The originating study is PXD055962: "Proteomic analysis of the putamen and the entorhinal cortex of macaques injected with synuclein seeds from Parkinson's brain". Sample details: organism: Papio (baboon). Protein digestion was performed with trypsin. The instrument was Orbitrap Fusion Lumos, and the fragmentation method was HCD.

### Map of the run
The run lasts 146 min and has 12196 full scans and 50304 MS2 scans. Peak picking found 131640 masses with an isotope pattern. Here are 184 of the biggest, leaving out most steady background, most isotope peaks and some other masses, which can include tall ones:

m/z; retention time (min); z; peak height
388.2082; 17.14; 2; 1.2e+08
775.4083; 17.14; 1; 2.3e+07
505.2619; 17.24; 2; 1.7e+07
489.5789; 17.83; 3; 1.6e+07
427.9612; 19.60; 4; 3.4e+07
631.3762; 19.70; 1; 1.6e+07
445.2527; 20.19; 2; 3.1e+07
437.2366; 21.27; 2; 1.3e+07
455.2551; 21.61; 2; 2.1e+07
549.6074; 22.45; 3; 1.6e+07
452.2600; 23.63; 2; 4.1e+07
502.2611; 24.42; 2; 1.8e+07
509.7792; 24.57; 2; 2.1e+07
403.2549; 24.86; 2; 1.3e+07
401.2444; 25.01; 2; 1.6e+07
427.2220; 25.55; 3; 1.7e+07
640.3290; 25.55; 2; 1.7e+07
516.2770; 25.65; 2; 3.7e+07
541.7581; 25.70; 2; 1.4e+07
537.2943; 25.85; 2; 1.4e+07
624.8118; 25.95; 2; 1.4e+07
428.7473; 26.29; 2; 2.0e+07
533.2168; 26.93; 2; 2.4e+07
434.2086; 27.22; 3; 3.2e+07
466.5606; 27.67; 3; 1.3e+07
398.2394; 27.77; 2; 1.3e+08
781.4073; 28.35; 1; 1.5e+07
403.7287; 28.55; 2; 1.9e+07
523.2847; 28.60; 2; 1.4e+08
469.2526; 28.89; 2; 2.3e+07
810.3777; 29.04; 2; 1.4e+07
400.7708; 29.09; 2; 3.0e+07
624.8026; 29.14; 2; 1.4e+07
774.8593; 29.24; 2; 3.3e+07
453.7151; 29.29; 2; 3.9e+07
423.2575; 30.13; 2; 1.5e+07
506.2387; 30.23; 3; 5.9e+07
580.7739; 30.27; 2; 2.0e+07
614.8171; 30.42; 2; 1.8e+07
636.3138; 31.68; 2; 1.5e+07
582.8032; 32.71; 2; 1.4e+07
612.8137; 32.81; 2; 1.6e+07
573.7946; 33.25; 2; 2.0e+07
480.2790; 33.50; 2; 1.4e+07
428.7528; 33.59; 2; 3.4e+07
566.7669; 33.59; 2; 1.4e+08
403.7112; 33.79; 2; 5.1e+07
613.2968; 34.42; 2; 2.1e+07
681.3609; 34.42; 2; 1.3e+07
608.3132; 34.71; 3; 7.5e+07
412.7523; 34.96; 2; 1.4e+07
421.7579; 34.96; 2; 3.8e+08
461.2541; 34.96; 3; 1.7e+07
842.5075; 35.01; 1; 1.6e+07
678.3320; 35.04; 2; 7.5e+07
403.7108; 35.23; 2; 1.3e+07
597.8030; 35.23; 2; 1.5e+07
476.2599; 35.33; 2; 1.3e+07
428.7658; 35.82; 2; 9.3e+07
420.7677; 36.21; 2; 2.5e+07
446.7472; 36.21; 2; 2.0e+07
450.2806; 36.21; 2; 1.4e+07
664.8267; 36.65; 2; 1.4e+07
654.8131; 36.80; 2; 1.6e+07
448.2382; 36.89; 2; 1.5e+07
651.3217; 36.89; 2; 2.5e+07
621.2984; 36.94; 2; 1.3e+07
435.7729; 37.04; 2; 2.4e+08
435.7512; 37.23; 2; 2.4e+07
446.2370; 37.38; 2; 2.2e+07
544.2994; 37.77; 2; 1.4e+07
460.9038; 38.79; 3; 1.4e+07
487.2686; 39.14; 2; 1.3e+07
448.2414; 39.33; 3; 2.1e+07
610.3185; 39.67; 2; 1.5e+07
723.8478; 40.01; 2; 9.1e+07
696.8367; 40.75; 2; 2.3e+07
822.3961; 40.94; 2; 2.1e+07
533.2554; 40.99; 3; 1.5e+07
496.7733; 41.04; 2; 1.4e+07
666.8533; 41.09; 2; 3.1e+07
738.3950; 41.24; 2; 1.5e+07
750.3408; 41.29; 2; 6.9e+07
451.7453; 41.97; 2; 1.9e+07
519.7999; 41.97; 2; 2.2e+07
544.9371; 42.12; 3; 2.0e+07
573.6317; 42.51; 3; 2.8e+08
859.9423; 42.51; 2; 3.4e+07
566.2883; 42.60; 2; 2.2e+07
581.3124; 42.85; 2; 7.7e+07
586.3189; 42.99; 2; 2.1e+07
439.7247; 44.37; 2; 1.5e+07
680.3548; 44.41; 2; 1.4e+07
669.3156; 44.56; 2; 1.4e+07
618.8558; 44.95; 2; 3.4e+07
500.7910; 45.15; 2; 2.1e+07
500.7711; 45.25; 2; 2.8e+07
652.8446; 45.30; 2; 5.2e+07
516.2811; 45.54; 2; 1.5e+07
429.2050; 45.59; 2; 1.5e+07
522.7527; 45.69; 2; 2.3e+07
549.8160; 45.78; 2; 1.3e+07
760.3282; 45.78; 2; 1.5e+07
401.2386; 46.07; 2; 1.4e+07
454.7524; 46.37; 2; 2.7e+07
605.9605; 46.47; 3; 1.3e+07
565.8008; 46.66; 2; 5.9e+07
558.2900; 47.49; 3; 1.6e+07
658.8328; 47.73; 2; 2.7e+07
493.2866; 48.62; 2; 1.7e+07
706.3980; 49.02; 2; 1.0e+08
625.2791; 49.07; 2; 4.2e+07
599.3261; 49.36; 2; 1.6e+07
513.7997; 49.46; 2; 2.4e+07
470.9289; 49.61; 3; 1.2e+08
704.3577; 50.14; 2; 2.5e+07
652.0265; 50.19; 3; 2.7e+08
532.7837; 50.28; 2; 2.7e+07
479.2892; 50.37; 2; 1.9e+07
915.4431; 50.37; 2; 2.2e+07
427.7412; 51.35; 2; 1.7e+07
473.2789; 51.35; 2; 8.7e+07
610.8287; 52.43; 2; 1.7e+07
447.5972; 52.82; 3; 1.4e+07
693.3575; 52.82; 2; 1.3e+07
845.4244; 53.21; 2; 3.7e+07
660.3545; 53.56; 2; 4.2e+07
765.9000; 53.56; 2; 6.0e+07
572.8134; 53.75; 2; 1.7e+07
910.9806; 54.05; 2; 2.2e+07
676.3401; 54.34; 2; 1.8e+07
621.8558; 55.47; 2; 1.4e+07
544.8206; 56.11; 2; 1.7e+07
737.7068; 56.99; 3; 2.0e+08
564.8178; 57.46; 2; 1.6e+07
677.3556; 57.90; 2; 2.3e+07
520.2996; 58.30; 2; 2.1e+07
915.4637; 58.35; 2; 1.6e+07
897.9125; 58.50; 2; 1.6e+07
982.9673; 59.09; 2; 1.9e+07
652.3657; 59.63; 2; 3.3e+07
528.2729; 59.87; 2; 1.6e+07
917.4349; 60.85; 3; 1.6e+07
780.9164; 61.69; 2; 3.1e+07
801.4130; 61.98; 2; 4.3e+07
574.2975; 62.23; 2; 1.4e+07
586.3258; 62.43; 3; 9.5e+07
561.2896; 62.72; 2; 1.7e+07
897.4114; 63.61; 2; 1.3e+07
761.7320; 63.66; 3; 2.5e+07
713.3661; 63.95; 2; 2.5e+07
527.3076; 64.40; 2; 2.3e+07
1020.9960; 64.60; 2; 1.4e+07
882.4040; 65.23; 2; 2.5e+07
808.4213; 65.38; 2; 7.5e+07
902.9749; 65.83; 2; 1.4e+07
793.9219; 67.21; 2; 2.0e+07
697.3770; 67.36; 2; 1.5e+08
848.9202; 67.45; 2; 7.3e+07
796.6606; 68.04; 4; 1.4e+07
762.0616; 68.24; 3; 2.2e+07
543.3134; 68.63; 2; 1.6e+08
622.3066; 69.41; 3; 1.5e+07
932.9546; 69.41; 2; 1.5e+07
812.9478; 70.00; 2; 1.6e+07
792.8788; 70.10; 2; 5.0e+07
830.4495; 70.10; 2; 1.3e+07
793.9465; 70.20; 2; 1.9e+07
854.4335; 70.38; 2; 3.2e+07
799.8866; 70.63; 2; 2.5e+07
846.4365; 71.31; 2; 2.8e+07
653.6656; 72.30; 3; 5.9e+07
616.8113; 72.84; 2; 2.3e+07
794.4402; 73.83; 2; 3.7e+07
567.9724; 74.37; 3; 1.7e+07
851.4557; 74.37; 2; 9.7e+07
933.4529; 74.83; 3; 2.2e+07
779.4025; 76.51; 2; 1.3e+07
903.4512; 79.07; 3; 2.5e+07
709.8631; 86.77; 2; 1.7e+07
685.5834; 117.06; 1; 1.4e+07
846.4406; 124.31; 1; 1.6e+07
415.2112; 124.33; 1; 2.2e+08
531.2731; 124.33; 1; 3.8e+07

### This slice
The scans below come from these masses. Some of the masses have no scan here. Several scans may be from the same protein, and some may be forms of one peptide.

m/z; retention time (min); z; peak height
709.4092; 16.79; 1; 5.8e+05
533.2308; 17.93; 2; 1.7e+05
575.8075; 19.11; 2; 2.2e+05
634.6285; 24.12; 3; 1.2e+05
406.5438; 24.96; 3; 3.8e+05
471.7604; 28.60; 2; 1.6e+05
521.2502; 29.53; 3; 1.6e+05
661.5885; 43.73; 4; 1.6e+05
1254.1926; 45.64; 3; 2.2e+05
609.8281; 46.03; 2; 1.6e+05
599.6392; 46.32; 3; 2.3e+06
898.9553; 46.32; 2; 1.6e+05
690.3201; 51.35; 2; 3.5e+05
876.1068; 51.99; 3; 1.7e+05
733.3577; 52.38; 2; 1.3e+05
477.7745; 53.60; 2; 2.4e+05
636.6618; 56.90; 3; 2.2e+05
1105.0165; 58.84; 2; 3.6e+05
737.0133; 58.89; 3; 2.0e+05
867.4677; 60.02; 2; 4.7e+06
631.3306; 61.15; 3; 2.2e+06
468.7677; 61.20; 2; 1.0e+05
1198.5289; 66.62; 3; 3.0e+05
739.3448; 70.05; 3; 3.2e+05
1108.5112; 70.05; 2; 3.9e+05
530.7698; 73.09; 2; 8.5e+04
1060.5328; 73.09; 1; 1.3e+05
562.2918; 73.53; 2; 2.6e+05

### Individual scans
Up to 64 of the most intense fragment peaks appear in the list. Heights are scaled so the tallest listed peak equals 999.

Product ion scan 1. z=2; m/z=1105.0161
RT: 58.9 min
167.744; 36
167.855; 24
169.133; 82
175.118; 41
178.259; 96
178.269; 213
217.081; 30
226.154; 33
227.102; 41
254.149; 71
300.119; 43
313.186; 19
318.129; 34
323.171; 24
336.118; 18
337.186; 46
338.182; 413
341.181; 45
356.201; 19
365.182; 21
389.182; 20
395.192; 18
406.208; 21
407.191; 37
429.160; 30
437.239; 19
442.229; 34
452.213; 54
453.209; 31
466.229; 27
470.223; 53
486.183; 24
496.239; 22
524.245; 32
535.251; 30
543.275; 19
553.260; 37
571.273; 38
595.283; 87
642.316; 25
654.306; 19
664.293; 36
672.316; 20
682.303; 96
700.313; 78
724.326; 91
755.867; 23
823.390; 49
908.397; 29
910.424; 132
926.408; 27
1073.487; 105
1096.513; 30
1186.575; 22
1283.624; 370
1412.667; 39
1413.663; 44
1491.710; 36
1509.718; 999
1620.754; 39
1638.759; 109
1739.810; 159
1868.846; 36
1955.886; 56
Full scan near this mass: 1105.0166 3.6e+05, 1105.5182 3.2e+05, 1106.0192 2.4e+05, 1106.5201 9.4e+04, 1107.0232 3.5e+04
Interpreted peaks: y(1) (175.12), y(2) (338.18), y(3) (453.21), y(4) (524.25), y(5) (595.28), y(6) (724.33), y(7) (823.39), y(8) (910.42), y(9) (1073.49), y(10) (1186.58), y(11) (1283.62), y(11)^2 (642.32), y(12) (1412.67), y(13) (1509.72), y(14) (1638.76), y(15) (1739.81), y(16) (1868.85), y(17) (1955.89), b(3) (254.15), b(4) (341.18), b(5) (470.22), b(6) (571.27), b(7) (700.31), b(9) (926.41), y(13)-H2O (1491.71), y(14)-H2O (1620.75), b(4)-H2O (323.17), b(5)-H2O (452.21), b(6)-H2O (553.26), b(7)-H2O (682.30), b(9)-H2O (908.40), a(3) (226.15), a(4) (313.19), a(5) (442.23), a(6) (543.28), a(7) (672.32), internal SE (217.08), internal EP (227.10), internal SET-H2O (300.12), internal SET (318.13), internal PEPL (437.24), y(12) iso1 (1413.66)
What it could be:
* GPVSETEPEPLYSVEAADYR (99%)
Source protein: Src substrate cortactin (CTTN, A0A8I5R0Y8, Papio anubis)

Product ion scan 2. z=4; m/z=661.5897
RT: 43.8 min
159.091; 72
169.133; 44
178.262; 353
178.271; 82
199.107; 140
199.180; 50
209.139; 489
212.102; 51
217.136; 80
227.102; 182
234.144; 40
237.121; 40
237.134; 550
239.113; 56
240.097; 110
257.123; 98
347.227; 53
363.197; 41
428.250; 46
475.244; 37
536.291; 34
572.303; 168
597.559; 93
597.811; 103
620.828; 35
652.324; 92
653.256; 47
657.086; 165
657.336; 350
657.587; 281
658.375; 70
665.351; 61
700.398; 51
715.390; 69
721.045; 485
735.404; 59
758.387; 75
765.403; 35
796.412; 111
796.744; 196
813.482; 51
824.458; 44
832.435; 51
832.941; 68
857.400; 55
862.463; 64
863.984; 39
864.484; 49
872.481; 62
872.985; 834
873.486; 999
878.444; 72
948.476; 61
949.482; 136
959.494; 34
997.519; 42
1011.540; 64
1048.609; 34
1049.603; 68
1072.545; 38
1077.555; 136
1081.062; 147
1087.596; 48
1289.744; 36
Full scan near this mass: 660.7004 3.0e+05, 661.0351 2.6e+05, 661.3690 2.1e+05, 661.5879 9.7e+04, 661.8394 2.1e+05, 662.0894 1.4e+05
Interpreted peaks: y(4) (475.24), y(5) (572.30), y(6) (700.40), y(7) (813.48), y(13)^2 (735.40), y(14)^3 (536.29), y(15)^2 (832.44), y(20)^2 (1081.06), y(20)^3 (721.05), y(22)^3 (796.41), y(22)^4 (597.56), b(2) (257.12), y(20)-NH3^2 (1072.55), b(2)-H2O (239.11), b(2)-NH3 (240.10), b(16)-H2O^2 (857.40), p-H2O^4 (657.09), p-NH3^4 (657.34), y(22)^4 iso1 (597.81), p-NH3^4 iso1 (657.59), y(22)^3 iso1 (796.74), y(15)^2 iso1 (832.94)
What it could be:
* QQPEPASELGHSLNENVLKPAQEK (90%)
Source protein: ADP-ribosylation factor GTPase-activating protein 1 (ARFGAP1, A0A2I3MLM4, Papio anubis)
Another precursor seems to contribute: HVPGGGSVQIVYKPVDLSK, 3+, precursor 660.70. Ions: y(2) (234.14), b(2) (237.13), y(3) (347.23), y(6) (658.38), y(9) (1048.61), y(11) (1289.74)

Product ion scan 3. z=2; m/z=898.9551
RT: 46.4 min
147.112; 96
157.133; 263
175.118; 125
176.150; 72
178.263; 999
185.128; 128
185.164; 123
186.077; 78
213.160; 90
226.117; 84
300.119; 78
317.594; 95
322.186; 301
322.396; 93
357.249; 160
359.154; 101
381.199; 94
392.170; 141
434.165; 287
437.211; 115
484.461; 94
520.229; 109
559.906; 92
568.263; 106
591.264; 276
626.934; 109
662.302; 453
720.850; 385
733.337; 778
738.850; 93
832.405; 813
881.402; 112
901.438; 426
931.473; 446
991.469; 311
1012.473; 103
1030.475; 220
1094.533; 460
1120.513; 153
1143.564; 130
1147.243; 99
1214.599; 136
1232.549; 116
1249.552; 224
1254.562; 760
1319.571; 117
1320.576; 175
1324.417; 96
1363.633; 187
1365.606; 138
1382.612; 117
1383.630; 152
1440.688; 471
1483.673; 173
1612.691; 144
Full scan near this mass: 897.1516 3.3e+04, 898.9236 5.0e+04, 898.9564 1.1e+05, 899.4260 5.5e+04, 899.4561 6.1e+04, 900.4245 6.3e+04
Interpreted peaks: y(1) (147.11), y(4) (568.26), y(7) (901.44), y(8) (1030.48), y(9) (1143.56), y(10) (1214.60), y(12) (1440.69), y(12)^2 (720.85), b(2) (213.16), y(8)-H2O (1012.47), a(2) (185.16)
What it could be:
* VLGSPEALEPVHYEEK (99%)
Source protein: Amine oxidase (MAOB, A0A096P0S6, Papio anubis)

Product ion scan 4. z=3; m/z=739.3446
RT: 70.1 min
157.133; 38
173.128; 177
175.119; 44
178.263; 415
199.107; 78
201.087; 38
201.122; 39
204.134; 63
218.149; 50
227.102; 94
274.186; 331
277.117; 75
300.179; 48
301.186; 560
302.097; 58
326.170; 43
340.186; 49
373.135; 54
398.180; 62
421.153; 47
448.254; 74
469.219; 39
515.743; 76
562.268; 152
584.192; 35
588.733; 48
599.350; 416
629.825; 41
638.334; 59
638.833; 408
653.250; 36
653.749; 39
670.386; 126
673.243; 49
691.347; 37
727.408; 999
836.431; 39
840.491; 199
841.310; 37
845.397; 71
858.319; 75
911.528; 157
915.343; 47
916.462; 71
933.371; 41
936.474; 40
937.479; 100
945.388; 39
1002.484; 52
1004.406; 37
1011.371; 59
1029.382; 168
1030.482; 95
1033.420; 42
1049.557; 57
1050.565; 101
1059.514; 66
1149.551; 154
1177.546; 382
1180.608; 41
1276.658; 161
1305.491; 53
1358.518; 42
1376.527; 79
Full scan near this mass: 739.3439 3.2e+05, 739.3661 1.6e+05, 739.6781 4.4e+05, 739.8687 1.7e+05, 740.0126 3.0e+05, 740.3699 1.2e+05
Interpreted peaks: y(1) (175.12), y(2) (274.19), y(5) (599.35), y(5)^2 (300.18), y(6) (670.39), y(7) (727.41), y(8) (840.49), y(9) (911.53), b(3) (302.10), b(4) (373.14), b(8) (673.24), b(10) (858.32), b(11) (915.34), b(13) (1029.38), b(15) (1305.49), b(16) (1376.53), b(7)-H2O (584.19), b(13)-H2O (1011.37), b(16)-H2O (1358.52), internal EA (201.09), internal FE (277.12), internal PLD (326.17)
What it could be:
* DGEAGGDAGQGGGFEALGAPLDVR (99%)
Source protein: Kelch repeat and BTB domain containing 11 (KBTBD11, A0A2I3MDD5, Papio anubis)

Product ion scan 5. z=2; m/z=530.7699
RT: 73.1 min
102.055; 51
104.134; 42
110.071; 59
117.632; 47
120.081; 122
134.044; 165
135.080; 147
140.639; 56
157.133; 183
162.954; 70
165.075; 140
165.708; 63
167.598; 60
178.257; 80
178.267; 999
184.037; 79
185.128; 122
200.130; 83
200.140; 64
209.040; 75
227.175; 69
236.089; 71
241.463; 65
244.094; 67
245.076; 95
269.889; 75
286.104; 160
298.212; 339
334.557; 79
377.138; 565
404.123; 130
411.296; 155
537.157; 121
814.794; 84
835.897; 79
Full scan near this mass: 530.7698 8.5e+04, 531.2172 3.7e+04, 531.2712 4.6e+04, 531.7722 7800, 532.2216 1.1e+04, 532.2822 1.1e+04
Interpreted peaks: y(1) (134.04), y(5) (537.16), b(2) (185.13), b(3) (298.21), b(4) (411.30), y(2)-H2O (245.08), a(2) (157.13), internal GGE (244.09), internal C[+57.0215]GGE (404.12), imm. E (102.06)
What it could be:
* ALLLLC[+57.0215]GGED (99%)
Source protein: Annexin (ANXA5, A0A2I3N4M0, Papio anubis)

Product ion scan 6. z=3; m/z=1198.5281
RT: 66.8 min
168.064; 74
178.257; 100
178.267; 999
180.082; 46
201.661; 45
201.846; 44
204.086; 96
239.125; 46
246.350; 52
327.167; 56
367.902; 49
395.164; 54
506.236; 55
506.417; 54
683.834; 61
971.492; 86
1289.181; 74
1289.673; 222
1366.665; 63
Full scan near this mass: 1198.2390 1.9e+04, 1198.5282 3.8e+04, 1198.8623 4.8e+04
Interpreted peaks: nothing assigned
What it could be: unidentified

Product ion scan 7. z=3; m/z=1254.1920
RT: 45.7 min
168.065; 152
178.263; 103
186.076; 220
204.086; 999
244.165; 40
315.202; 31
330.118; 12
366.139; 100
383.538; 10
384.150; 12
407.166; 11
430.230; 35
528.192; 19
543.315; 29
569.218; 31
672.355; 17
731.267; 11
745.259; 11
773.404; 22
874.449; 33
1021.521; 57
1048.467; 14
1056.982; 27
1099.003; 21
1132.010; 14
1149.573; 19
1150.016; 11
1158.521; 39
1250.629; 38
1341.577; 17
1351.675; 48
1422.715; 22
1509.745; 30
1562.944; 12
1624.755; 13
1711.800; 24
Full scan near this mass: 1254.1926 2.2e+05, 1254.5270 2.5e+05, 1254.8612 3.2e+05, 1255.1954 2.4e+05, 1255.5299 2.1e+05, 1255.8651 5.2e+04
Interpreted peaks: y(2) (244.17), y(3) (315.20), y(4) (430.23), y(5) (543.32), y(6) (672.36), y(7) (773.40), y(8) (874.45), y(9) (1021.52), y(10) (1149.57), y(11) (1250.63), y(12) (1351.68), y(13) (1422.72), y(14) (1509.75), y(15) (1624.76), y(16) (1711.80), b(4)-H2O (384.15), b(8)-NH3 (745.26), HexNAc-2H2O (168.07), HexNAc-H2O (186.08), HexNAc (204.09), HexHexNAc (366.14), Hex2HexNAc (528.19), Y0^2 (1056.98), Y1^2 (1158.52)
What it could be:
* GTNESDSATTQFTTEIDAPK carrying about 1648 Da of N-glycan of unsettled composition (90%)
Source protein: Tenascin-R (TNR, A0A096NDK5, Papio anubis)

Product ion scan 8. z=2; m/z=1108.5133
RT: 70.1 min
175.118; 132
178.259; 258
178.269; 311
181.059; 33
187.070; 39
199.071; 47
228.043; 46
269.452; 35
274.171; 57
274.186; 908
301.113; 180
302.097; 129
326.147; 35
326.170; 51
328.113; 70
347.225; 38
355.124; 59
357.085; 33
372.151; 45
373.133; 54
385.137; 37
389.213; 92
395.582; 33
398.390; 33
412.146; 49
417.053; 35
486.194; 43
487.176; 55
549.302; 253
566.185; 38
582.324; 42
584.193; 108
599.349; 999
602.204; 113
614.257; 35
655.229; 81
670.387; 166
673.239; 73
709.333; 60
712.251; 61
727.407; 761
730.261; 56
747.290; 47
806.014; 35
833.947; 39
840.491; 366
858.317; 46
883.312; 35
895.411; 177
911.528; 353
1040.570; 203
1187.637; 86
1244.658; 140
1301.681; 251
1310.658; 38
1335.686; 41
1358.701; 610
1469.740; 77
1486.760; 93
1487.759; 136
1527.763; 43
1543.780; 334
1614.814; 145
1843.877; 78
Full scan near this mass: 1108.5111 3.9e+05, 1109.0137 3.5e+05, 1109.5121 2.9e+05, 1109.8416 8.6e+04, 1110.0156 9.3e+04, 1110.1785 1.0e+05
The same neutral mass as scan 4, in a different charge state and at about the same time. The peaks in common include scan 4's b(10), y(1), y(2), y(5), y(6), y(7), y(8) and y(9).
Interpreted peaks: y(1) (175.12), y(2) (274.19), y(3) (389.21), y(5) (599.35), y(6) (670.39), y(7) (727.41), y(8) (840.49), y(9) (911.53), y(10) (1040.57), y(11) (1187.64), y(12) (1244.66), y(13) (1301.68), y(14) (1358.70), y(15) (1486.76), y(16) (1543.78), y(17) (1614.81), y(20) (1843.88), b(3) (302.10), b(4) (373.13), b(6) (487.18), b(7) (602.20), b(8) (673.24), b(9) (730.26), b(10) (858.32), y(5)-NH3 (582.32), y(15)-NH3 (1469.74), b(4)-H2O (355.12), b(5)-H2O (412.15), b(7)-H2O (584.19), b(8)-H2O (655.23), b(9)-H2O (712.25), internal GE (187.07), internal AGGD (301.11), internal PLD (326.17), internal DAGQ (372.15), y(15) iso1 (1487.76)
What it could be:
* DGEAGGDAGQGGGFEALGAPLDVR (99%)
Source protein: Kelch repeat and BTB domain containing 11 (KBTBD11, A0A2I3MDD5, Papio anubis)

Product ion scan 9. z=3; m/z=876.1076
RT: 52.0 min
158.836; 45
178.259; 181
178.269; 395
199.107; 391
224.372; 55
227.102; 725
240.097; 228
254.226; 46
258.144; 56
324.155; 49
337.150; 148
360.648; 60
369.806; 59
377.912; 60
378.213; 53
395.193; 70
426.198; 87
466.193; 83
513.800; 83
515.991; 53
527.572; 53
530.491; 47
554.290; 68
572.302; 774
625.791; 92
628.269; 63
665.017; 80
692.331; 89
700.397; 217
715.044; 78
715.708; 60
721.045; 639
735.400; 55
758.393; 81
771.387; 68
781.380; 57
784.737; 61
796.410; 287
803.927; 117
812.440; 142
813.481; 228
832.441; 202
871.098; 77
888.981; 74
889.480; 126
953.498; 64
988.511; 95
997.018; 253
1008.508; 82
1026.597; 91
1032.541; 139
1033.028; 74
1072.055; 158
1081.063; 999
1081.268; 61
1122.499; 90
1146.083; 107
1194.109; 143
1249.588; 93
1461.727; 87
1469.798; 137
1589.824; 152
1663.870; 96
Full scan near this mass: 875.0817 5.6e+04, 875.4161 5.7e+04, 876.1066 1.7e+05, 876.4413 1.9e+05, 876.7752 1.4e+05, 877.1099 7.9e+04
Compared with scan 2, this peptide measures about 17.03 Da lighter. Shared peaks include that scan's y(5), y(6), y(7), y(13)^2, y(15)^2, y(20)^2 and y(22)^3. Moved by the same mass: that scan's b(2) to 240.10.
Interpreted peaks: y(5) (572.30), y(6) (700.40), y(7) (813.48), y(9) (1026.60), y(9)^2 (513.80), y(13) (1469.80), y(13)^2 (735.40), y(14)^2 (803.93), y(15) (1663.87), y(15)^2 (832.44), y(16)^2 (888.98), y(17)^2 (953.50), y(18)^2 (997.02), y(19)^2 (1032.54), y(20)^2 (1081.06), y(22)^2 (1194.11), y(22)^3 (796.41), b(2) (240.10), b(3) (337.15), b(4) (466.19), y(2)-H2O (258.14), y(5)-H2O (554.29), y(14)-NH3 (1589.82), y(18)-NH3^2 (988.51), y(20)-H2O^2 (1072.06), internal PE-CO (199.11), internal PE (227.10), internal PEP (324.16), internal PEPA (395.19), internal PAQE (426.20), y(16)^2 iso1 (889.48)
What it could be:
* [-17.0265]-QQPEPASELGHSLNENVLKPAQEK (99%)
Source protein: ADP-ribosylation factor GTPase-activating protein 1 (ARFGAP1, A0A2I3MLM4, Papio anubis)

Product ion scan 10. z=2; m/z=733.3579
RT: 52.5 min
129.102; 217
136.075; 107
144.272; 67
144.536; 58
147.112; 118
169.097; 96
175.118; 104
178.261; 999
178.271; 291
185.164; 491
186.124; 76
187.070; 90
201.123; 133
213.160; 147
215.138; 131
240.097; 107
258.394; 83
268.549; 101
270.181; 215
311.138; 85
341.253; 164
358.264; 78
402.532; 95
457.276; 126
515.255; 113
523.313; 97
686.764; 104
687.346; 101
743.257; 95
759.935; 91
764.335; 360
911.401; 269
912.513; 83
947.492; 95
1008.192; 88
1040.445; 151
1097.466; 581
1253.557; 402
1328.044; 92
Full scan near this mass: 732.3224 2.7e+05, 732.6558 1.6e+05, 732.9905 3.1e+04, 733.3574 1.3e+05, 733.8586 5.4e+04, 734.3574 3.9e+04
Interpreted peaks: y(1) (175.12), y(7) (764.34), y(8) (911.40), y(9) (1040.45), y(10) (1097.47), y(12) (1253.56), b(2) (213.16), b(3) (270.18), a(2) (185.16)
What it could be:
* VIGVGEFGEVC[+57.0215]SGR (99%)
Source protein: receptor protein-tyrosine kinase (EPHA4, A0A096MZK5, Papio anubis)

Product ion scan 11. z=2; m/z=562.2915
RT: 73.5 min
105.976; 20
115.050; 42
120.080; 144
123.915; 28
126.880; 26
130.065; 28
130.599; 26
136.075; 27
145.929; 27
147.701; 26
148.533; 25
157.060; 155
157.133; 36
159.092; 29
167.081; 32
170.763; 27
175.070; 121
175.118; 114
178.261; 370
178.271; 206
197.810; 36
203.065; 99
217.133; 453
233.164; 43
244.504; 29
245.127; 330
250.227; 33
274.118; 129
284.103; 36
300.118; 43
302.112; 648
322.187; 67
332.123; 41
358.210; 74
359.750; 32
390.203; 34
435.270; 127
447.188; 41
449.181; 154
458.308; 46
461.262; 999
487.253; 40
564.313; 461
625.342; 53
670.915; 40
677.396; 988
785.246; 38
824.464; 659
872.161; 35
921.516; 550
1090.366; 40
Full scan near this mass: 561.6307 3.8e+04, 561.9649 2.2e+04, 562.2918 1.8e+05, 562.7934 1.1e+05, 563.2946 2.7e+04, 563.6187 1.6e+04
Interpreted peaks: y(1) (175.12), y(2) (322.19), y(3) (435.27), y(4) (564.31), y(5) (677.40), y(6) (824.46), y(7) (921.52), y(7)^2 (461.26), b(2) (203.07), b(3) (300.12), b(4) (447.19), a(2) (175.07), internal PF-CO (217.13), internal PF (245.13), internal PFL (358.21), internal FLE (390.20), internal PFLE (487.25), imm. F (120.08)
What it could be:
* SDPFLEIFR (99%)
Source protein: Copine-4 (CPNE4, A0A096N0N0, Papio anubis)

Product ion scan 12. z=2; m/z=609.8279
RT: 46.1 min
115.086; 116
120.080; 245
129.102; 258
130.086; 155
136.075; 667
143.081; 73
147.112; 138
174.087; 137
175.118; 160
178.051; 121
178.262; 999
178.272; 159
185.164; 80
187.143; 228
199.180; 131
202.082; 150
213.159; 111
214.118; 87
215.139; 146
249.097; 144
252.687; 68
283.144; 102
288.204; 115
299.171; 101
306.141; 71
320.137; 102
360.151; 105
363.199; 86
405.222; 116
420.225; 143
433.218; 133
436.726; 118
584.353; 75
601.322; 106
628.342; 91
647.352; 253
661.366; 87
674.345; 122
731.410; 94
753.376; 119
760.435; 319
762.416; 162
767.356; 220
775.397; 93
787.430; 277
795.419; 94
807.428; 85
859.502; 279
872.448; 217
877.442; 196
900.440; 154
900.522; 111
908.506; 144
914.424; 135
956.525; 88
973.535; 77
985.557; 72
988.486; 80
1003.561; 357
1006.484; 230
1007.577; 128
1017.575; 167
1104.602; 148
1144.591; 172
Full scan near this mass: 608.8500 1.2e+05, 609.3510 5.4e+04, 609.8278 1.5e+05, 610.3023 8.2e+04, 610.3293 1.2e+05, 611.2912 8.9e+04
Interpreted peaks: y(1) (147.11), y(3) (420.23), y(5) (647.35), y(6) (760.44), y(7) (859.50), y(9) (1017.58), y(10) (1104.60), b(2) (202.08), b(4) (360.15), y(1)-H2O (129.10), y(1)-NH3 (130.09), a(2) (174.09)
What it could be:
* NSGTVILNLC[+57.0215]K (99%)
Source protein: Copine-4 (CPNE4, A0A096N0N0, Papio anubis)

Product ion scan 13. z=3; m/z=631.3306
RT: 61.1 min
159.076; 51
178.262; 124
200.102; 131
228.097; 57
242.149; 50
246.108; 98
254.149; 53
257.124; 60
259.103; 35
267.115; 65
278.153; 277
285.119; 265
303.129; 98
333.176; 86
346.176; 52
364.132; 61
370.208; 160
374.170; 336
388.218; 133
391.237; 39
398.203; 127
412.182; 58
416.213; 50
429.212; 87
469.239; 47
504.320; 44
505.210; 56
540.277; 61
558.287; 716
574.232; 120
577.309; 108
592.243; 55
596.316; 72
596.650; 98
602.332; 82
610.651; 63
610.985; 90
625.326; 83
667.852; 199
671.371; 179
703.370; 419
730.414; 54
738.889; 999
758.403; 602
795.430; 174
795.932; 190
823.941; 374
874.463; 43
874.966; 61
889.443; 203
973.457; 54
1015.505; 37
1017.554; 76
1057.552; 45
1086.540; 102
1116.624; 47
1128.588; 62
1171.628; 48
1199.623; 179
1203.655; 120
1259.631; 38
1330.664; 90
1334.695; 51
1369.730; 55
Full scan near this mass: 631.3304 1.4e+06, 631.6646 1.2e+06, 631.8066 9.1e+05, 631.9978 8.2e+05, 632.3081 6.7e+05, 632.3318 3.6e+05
Interpreted peaks: y(2) (278.15), y(3) (391.24), y(4) (504.32), y(6) (730.41), y(8) (1017.55), y(9) (1116.62), y(10) (1203.66), y(10)^2 (602.33), y(11) (1334.70), y(11)^2 (667.85), y(12)^2 (703.37), y(13)^2 (738.89), y(14)^2 (795.43), y(15)^2 (823.94), y(16)^2 (874.46), b(3) (246.11), b(4) (303.13), b(5) (416.21), b(7) (558.29), b(13) (1259.63), b(3)-H2O (228.10), b(4)-H2O (285.12), b(5)-H2O (398.20), b(6)-H2O (469.24), b(7)-H2O (540.28), a(5) (388.22), p-H2O^3 (625.33), internal GT (159.08), internal GIA (242.15), y(14)^2 iso1 (795.93), y(16)^2 iso1 (874.97)
What it could be:
* SGTGIAAMSVMRPELIMK (99%)
Source protein: V-type proton ATPase proteolipid subunit (ATP6V0C, A0A096NL63, Papio anubis)

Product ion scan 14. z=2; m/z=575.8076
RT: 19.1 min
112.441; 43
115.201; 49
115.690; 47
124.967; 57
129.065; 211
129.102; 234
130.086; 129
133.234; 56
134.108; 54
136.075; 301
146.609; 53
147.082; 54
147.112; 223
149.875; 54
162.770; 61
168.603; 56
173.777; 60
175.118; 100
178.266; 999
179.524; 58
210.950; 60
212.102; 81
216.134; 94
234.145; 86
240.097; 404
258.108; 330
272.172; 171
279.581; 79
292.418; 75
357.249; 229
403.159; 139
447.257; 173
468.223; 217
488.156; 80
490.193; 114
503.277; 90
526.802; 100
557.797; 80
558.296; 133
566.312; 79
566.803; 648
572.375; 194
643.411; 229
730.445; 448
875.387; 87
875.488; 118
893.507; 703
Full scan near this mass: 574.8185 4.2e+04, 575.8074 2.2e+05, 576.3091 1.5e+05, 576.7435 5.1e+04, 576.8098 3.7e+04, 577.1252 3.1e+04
Interpreted peaks: y(1) (147.11), y(3) (357.25), y(5) (572.38), y(6) (643.41), y(7) (730.45), y(8) (893.51), y(8)^2 (447.26), b(2) (258.11), y(1)-H2O (129.10), y(1)-NH3 (130.09), b(2)-H2O (240.10), b(3)-H2O (403.16), b(4)-H2O (490.19), p-H2O^2 (566.80), internal SK (216.13), imm. Y (136.08)
What it could be:
* EQYSASKPLK (99%)
Source protein: Adenosylhomocysteinase (AHCY, A0A096NUT0, Papio anubis)

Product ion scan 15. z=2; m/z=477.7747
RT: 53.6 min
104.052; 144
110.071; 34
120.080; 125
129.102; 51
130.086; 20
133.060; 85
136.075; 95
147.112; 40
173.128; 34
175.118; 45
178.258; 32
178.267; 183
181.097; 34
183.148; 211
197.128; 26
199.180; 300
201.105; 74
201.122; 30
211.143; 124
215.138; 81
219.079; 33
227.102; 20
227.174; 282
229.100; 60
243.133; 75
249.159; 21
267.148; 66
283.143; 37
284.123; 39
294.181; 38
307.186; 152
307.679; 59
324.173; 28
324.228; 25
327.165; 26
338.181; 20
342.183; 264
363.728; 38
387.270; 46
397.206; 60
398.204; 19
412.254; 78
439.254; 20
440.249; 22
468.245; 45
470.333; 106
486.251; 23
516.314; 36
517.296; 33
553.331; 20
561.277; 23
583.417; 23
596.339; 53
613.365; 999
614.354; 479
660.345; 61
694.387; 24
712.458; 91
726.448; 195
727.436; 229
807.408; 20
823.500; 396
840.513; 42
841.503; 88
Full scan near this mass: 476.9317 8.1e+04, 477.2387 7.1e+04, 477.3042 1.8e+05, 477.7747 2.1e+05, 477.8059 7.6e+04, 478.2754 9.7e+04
Interpreted peaks: y(1) (175.12), y(3) (387.27), y(4) (516.31), y(5) (613.37), y(5)^2 (307.19), y(6) (726.45), y(6)^2 (363.73), y(7) (823.50), y(7)^2 (412.25), b(2) (229.10), b(3) (342.18), y(5)-NH3 (596.34), b(3)-H2O (324.17), a(2) (201.11), internal PL-CO (183.15), internal PL (211.14), internal EL-CO (215.14), internal PE (227.10), internal EL (243.13), internal PELV (439.25), imm. M (104.05)
What it could be:
* MPLPELVR (99%)
Source protein: Ubiquitin carboxyl-terminal hydrolase (USP5, A0A096NXI9, Papio anubis)

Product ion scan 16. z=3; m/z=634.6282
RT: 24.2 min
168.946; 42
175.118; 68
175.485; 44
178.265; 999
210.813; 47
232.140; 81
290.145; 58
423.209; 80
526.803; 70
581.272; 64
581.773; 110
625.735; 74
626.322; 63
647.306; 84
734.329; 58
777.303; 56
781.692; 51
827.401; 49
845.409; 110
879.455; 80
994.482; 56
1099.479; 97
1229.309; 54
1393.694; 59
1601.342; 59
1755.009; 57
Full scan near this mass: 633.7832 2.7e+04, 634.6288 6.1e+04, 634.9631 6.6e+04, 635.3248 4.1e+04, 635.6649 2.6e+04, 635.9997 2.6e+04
Interpreted peaks: y(1) (175.12), y(2) (232.14), y(6) (647.31), y(8) (845.41), y(8)^2 (423.21), y(8)-H2O (827.40), b(13)-NH3^2 (734.33)
What it could be:
* ATQQQHDFTPTQTADGR (90%)
Source protein: DNA-dependent protein kinase catalytic subunit (PRKDC, A0A096NQQ5, Papio anubis)

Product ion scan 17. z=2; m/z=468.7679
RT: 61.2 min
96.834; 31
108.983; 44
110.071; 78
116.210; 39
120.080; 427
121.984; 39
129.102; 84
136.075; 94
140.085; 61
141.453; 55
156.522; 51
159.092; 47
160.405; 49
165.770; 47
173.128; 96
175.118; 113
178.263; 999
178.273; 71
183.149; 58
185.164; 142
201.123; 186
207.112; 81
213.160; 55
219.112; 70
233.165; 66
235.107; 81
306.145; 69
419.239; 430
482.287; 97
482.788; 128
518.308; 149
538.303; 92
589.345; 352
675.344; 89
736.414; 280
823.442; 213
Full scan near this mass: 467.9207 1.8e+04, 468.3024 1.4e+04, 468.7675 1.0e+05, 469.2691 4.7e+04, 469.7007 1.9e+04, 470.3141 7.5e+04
Interpreted peaks: y(1) (175.12), y(3) (419.24), y(5) (589.35), y(6) (736.41), y(7) (823.44), b(2) (201.12), a(2) (173.13), internal SF-CO (207.11), internal FA (219.11), internal SF (235.11), internal SFA (306.15), imm. F (120.08)
What it could be:
* LSFAVPFR (99%)
Source protein: DNA-dependent protein kinase catalytic subunit (PRKDC, A0A096NQQ5, Papio anubis)

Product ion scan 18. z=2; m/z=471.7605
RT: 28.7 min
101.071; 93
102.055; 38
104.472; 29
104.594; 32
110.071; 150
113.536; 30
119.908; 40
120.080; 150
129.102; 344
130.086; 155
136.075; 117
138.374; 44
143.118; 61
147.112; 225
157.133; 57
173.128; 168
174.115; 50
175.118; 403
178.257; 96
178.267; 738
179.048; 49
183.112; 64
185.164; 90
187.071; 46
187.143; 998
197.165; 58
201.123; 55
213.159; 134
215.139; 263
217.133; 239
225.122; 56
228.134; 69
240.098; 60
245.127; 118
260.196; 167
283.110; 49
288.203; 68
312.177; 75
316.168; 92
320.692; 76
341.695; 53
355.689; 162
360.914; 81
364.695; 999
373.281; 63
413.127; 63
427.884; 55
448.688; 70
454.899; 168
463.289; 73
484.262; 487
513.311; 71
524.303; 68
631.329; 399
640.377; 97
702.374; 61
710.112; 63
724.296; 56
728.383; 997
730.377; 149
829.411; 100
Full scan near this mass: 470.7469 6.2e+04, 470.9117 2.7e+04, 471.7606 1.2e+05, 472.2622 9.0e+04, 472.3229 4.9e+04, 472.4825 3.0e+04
Interpreted peaks: y(1) (175.12), y(2) (312.18), y(4) (484.26), y(5) (631.33), y(5)^2 (316.17), y(6) (728.38), y(6)^2 (364.70), b(2) (215.14), y(6)-H2O^2 (355.69), a(2) (187.14), internal PF-CO (217.13), internal PF (245.13), imm. H (110.07), imm. F (120.08)
What it could be:
* TLPFTAHR (99%)
Source protein: ADP-ribosylation factor GTPase-activating protein 1 (ARFGAP1, A0A2I3MLM4, Papio anubis)

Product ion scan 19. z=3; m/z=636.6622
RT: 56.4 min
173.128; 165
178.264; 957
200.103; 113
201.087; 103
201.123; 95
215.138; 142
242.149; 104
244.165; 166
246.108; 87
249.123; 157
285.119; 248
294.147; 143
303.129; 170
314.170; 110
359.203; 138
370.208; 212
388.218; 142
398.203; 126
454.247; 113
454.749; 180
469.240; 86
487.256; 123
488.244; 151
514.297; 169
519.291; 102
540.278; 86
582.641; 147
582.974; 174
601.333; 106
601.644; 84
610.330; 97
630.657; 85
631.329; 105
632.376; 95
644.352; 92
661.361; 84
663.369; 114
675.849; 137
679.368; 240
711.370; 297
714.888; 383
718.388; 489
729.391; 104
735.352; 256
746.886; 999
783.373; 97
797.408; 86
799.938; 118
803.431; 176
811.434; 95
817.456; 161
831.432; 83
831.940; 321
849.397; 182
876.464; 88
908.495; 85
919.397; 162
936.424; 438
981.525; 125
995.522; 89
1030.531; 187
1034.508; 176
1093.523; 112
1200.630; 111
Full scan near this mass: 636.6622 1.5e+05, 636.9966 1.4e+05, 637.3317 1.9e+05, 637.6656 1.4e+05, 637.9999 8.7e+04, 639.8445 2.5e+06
Relative to scan 13, the neutral mass is about 15.99 Da heavier. The peaks in common include scan 13's b(3) and b(4). Moved by the same mass, divided by the ion's charge: scan 13's y(2) to 294.15, y(10)^2 to 610.33, y(11)^2 to 675.85, y(12)^2 to 711.37, y(13)^2 to 746.89.
Interpreted peaks: y(2) (294.15), y(10)^2 (610.33), y(11)^2 (675.85), y(12)^2 (711.37), y(13)^2 (746.89), y(14)^2 (803.43), y(15)^2 (831.94), b(3) (246.11), b(4) (303.13), b(6) (487.26), y(6)-NH3 (729.39), y(12)-CH4SO^2 (679.37), y(13)-CH4SO^2 (714.89), y(15)-CH4SO^2 (799.94), b(4)-H2O (285.12), b(5)-H2O (398.20), b(6)-H2O (469.24), b(7)-H2O (540.28), p-H2O^3 (630.66), internal GIA (242.15)
What it could be:
* SGTGIAAMSVMRPELIM[+15.9949]K (80%)
* SGTGIAAMSVM[+15.9949]RPELIMK (10%)
Same sequence; the site is what is uncertain.
Source protein: V-type proton ATPase proteolipid subunit (ATP6V0C, A0A096NL63, Papio anubis)

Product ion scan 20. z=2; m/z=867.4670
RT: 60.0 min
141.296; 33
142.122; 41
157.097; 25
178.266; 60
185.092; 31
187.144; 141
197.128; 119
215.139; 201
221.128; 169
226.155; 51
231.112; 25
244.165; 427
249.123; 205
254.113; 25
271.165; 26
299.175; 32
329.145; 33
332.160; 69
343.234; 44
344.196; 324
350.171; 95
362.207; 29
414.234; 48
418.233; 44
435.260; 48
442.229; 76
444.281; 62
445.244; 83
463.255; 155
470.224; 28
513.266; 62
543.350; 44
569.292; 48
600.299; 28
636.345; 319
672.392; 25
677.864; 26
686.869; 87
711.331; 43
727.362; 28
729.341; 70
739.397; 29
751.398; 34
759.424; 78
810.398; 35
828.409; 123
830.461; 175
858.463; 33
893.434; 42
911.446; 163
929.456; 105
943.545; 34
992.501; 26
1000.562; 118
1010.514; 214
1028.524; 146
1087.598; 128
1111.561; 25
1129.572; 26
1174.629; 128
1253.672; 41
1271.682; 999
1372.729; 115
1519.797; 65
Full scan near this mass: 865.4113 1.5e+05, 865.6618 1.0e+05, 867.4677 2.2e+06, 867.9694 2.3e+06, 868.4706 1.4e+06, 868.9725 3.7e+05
Interpreted peaks: y(2) (244.17), y(3) (343.23), y(4) (444.28), y(5) (543.35), y(6) (672.39), y(7) (759.42), y(8) (830.46), y(9) (943.55), y(10) (1000.56), y(11) (1087.60), y(12) (1174.63), y(13) (1271.68), y(13)^2 (636.35), y(14) (1372.73), y(14)^2 (686.87), y(15) (1519.80), b(2) (215.14), b(3) (362.21), b(4) (463.26), y(2)-H2O (226.16), y(13)-H2O (1253.67), y(14)-H2O^2 (677.86), y(15)-H2O^2 (751.40), b(2)-H2O (197.13), b(3)-H2O (344.20), b(4)-H2O (445.24), a(2) (187.14), a(4) (435.26), p-H2O^2 (858.46), internal PS-CO (157.10), internal PS (185.09), internal TF-CO (221.13), internal TF-H2O (231.11), internal TF (249.12), internal PSSG (329.15), internal TFT-H2O (332.16), internal TFT (350.17), internal PSSGI (442.23), internal PSSGIA (513.27)
What it could be:
* ITFTPSSGIASEVTVPK (99%)
Source protein: Tenascin-R (TNR, A0A096NDK5, Papio anubis)

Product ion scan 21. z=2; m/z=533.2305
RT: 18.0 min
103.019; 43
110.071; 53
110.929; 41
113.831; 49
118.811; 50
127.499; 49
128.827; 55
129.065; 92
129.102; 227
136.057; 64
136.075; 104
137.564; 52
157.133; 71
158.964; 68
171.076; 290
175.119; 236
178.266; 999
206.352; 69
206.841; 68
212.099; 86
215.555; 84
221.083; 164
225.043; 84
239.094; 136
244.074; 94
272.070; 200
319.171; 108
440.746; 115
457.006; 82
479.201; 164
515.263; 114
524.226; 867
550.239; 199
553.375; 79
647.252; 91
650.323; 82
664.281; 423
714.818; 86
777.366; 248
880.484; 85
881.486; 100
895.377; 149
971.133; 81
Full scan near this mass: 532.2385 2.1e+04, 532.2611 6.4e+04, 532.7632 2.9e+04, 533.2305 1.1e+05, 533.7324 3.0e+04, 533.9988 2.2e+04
Interpreted peaks: y(1) (175.12), y(3) (319.17), y(4) (479.20), y(5) (550.24), y(6) (664.28), y(7) (777.37), y(6)-NH3 (647.25), b(2)-NH3 (272.07), p-H2O^2 (524.23)
What it could be:
* QC[+57.0215]LNAC[+57.0215]SGR (99%)
Source protein: Tenascin-R (TNR, A0A096NDK5, Papio anubis)

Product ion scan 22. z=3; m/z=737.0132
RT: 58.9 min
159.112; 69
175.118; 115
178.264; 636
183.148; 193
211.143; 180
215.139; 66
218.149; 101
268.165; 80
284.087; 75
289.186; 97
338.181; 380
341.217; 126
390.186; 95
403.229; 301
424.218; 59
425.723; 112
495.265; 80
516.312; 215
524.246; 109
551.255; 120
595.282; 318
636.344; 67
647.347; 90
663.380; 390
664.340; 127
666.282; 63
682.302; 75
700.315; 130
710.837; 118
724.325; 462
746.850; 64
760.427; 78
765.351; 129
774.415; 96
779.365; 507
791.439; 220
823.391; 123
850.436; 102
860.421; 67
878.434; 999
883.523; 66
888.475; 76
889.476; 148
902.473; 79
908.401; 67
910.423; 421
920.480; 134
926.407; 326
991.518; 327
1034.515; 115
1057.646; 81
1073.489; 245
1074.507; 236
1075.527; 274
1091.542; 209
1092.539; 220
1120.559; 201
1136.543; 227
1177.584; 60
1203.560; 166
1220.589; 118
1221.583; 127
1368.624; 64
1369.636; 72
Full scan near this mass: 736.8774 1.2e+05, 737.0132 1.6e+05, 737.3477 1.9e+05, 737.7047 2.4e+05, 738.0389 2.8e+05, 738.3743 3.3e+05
The same neutral mass as scan 1, in a different charge state and at about the same time. Shared peaks include scan 1's y(1), y(2), y(4), y(5), y(6), y(7), y(8) and y(9).
Interpreted peaks: y(1) (175.12), y(2) (338.18), y(4) (524.25), y(5) (595.28), y(6) (724.33), y(7) (823.39), y(8) (910.42), y(9) (1073.49), b(7) (700.32), b(9) (926.41), b(11) (1136.54), y(13)-NH3^2 (746.85), b(7)-H2O (682.30), b(9)-H2O (908.40), b(13)-H2O (1368.62), b(13)-H2O iso1 (1369.64)
What it could be:
* GPVSETEPEPLYSVEAADYR (99%)
Source protein: Src substrate cortactin (CTTN, A0A8I5R0Y8, Papio anubis)
Another precursor seems to contribute: LGEHNIDVLEGNEQFINAAK, 3+, precursor 737.70. Ions: y(2) (218.15), y(3) (289.19), y(4) (403.23), y(5) (516.31), b(5) (551.26), y(6) (663.38), b(6) (664.34), b(7) (779.37), y(7) (791.44), b(8) (878.43), y(8) (920.48), b(9) (991.52), y(10) (1091.54), b(10) (1120.56), b(11) (1177.58), y(11) (1220.59)

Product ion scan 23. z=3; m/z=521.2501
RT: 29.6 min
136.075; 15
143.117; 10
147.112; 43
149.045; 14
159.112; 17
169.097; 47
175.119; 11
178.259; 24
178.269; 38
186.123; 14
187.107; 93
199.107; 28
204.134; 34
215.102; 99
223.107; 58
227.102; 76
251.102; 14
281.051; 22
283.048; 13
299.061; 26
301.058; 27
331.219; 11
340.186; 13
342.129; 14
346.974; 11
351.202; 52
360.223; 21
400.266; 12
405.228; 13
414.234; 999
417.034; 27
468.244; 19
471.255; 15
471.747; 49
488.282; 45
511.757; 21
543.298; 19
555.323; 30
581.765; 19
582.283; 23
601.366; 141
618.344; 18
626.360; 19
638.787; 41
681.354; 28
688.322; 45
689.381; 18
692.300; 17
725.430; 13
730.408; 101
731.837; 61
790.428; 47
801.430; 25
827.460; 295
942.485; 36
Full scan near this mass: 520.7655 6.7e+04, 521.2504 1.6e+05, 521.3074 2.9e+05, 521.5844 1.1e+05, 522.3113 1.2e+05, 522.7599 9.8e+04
Interpreted peaks: y(1) (175.12), y(2) (331.22), y(4) (543.30), y(10)^2 (581.77), y(11)^2 (638.79), y(12)^2 (688.32), y(13)^2 (731.84), b(2) (187.11), b(2)-H2O (169.10), a(2) (159.11)
What it could be:
* VSVNSLC[+57.0215]SGDPDRR (90%)
Source protein: Copine-4 (CPNE4, A0A096N0N0, Papio anubis)

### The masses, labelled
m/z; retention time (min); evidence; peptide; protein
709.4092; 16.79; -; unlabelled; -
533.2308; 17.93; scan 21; QC[+57.0215]LNAC[+57.0215]SGR; TNR
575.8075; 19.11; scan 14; EQYSASKPLK; AHCY
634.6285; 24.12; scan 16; ATQQQHDFTPTQTADGR; PRKDC
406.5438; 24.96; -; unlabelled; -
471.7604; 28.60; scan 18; TLPFTAHR; ARFGAP1
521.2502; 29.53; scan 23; VSVNSLC[+57.0215]SGDPDRR; CPNE4
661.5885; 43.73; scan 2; QQPEPASELGHSLNENVLKPAQEK; ARFGAP1
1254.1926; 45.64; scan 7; GTNESDSATTQFTTEIDAPK carrying about 1648 Da of N-glycan of unsettled composition; TNR
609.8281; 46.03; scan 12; NSGTVILNLC[+57.0215]K; CPNE4
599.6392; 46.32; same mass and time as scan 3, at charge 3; VLGSPEALEPVHYEEK; MAOB
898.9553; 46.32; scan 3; VLGSPEALEPVHYEEK; MAOB
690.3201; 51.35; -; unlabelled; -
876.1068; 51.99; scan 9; [-17.0265]-QQPEPASELGHSLNENVLKPAQEK; ARFGAP1
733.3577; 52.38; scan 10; VIGVGEFGEVC[+57.0215]SGR; EPHA4
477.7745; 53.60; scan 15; MPLPELVR; USP5
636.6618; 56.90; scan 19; SGTGIAAMSVMRPELIM[+15.9949]K (site uncertain); ATP6V0C
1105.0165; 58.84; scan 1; GPVSETEPEPLYSVEAADYR; CTTN
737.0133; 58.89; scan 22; GPVSETEPEPLYSVEAADYR; CTTN
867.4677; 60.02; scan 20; ITFTPSSGIASEVTVPK; TNR
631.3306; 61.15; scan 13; SGTGIAAMSVMRPELIMK; ATP6V0C
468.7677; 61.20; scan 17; LSFAVPFR; PRKDC
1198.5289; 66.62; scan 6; unlabelled; -
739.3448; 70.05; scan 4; DGEAGGDAGQGGGFEALGAPLDVR; KBTBD11
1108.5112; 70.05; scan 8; DGEAGGDAGQGGGFEALGAPLDVR; KBTBD11
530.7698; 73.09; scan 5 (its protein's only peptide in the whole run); ALLLLC[+57.0215]GGED; ANXA5 (rests on one peptide)
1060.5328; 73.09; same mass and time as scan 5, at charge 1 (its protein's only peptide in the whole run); ALLLLC[+57.0215]GGED; ANXA5 (rests on one peptide)
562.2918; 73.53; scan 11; SDPFLEIFR; CPNE4

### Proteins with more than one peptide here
- Scans 2, 9 and 18: 2 peptides of ADP-ribosylation factor GTPase-activating protein 1 (ARFGAP1, A0A2I3MLM4, Papio anubis). These scans cover residues 141-148 and 245-268 of its 416 residues.
- Scans 7, 20 and 21: 3 peptides of Tenascin-R (TNR, A0A096NDK5, Papio anubis). These scans cover residues 296-304, 579-598 and 718-734 of its 1358 residues.
- Scans 11, 12 and 23: 3 peptides of Copine-4 (CPNE4, A0A096N0N0, Papio anubis). These scans cover residues 193-201, 230-243 and 297-307 of its 575 residues.
- Scans 16 and 17: 2 peptides of DNA-dependent protein kinase catalytic subunit (PRKDC, A0A096NQQ5, Papio anubis). These scans cover residues 892-899 and 2637-2653 of its 4128 residues.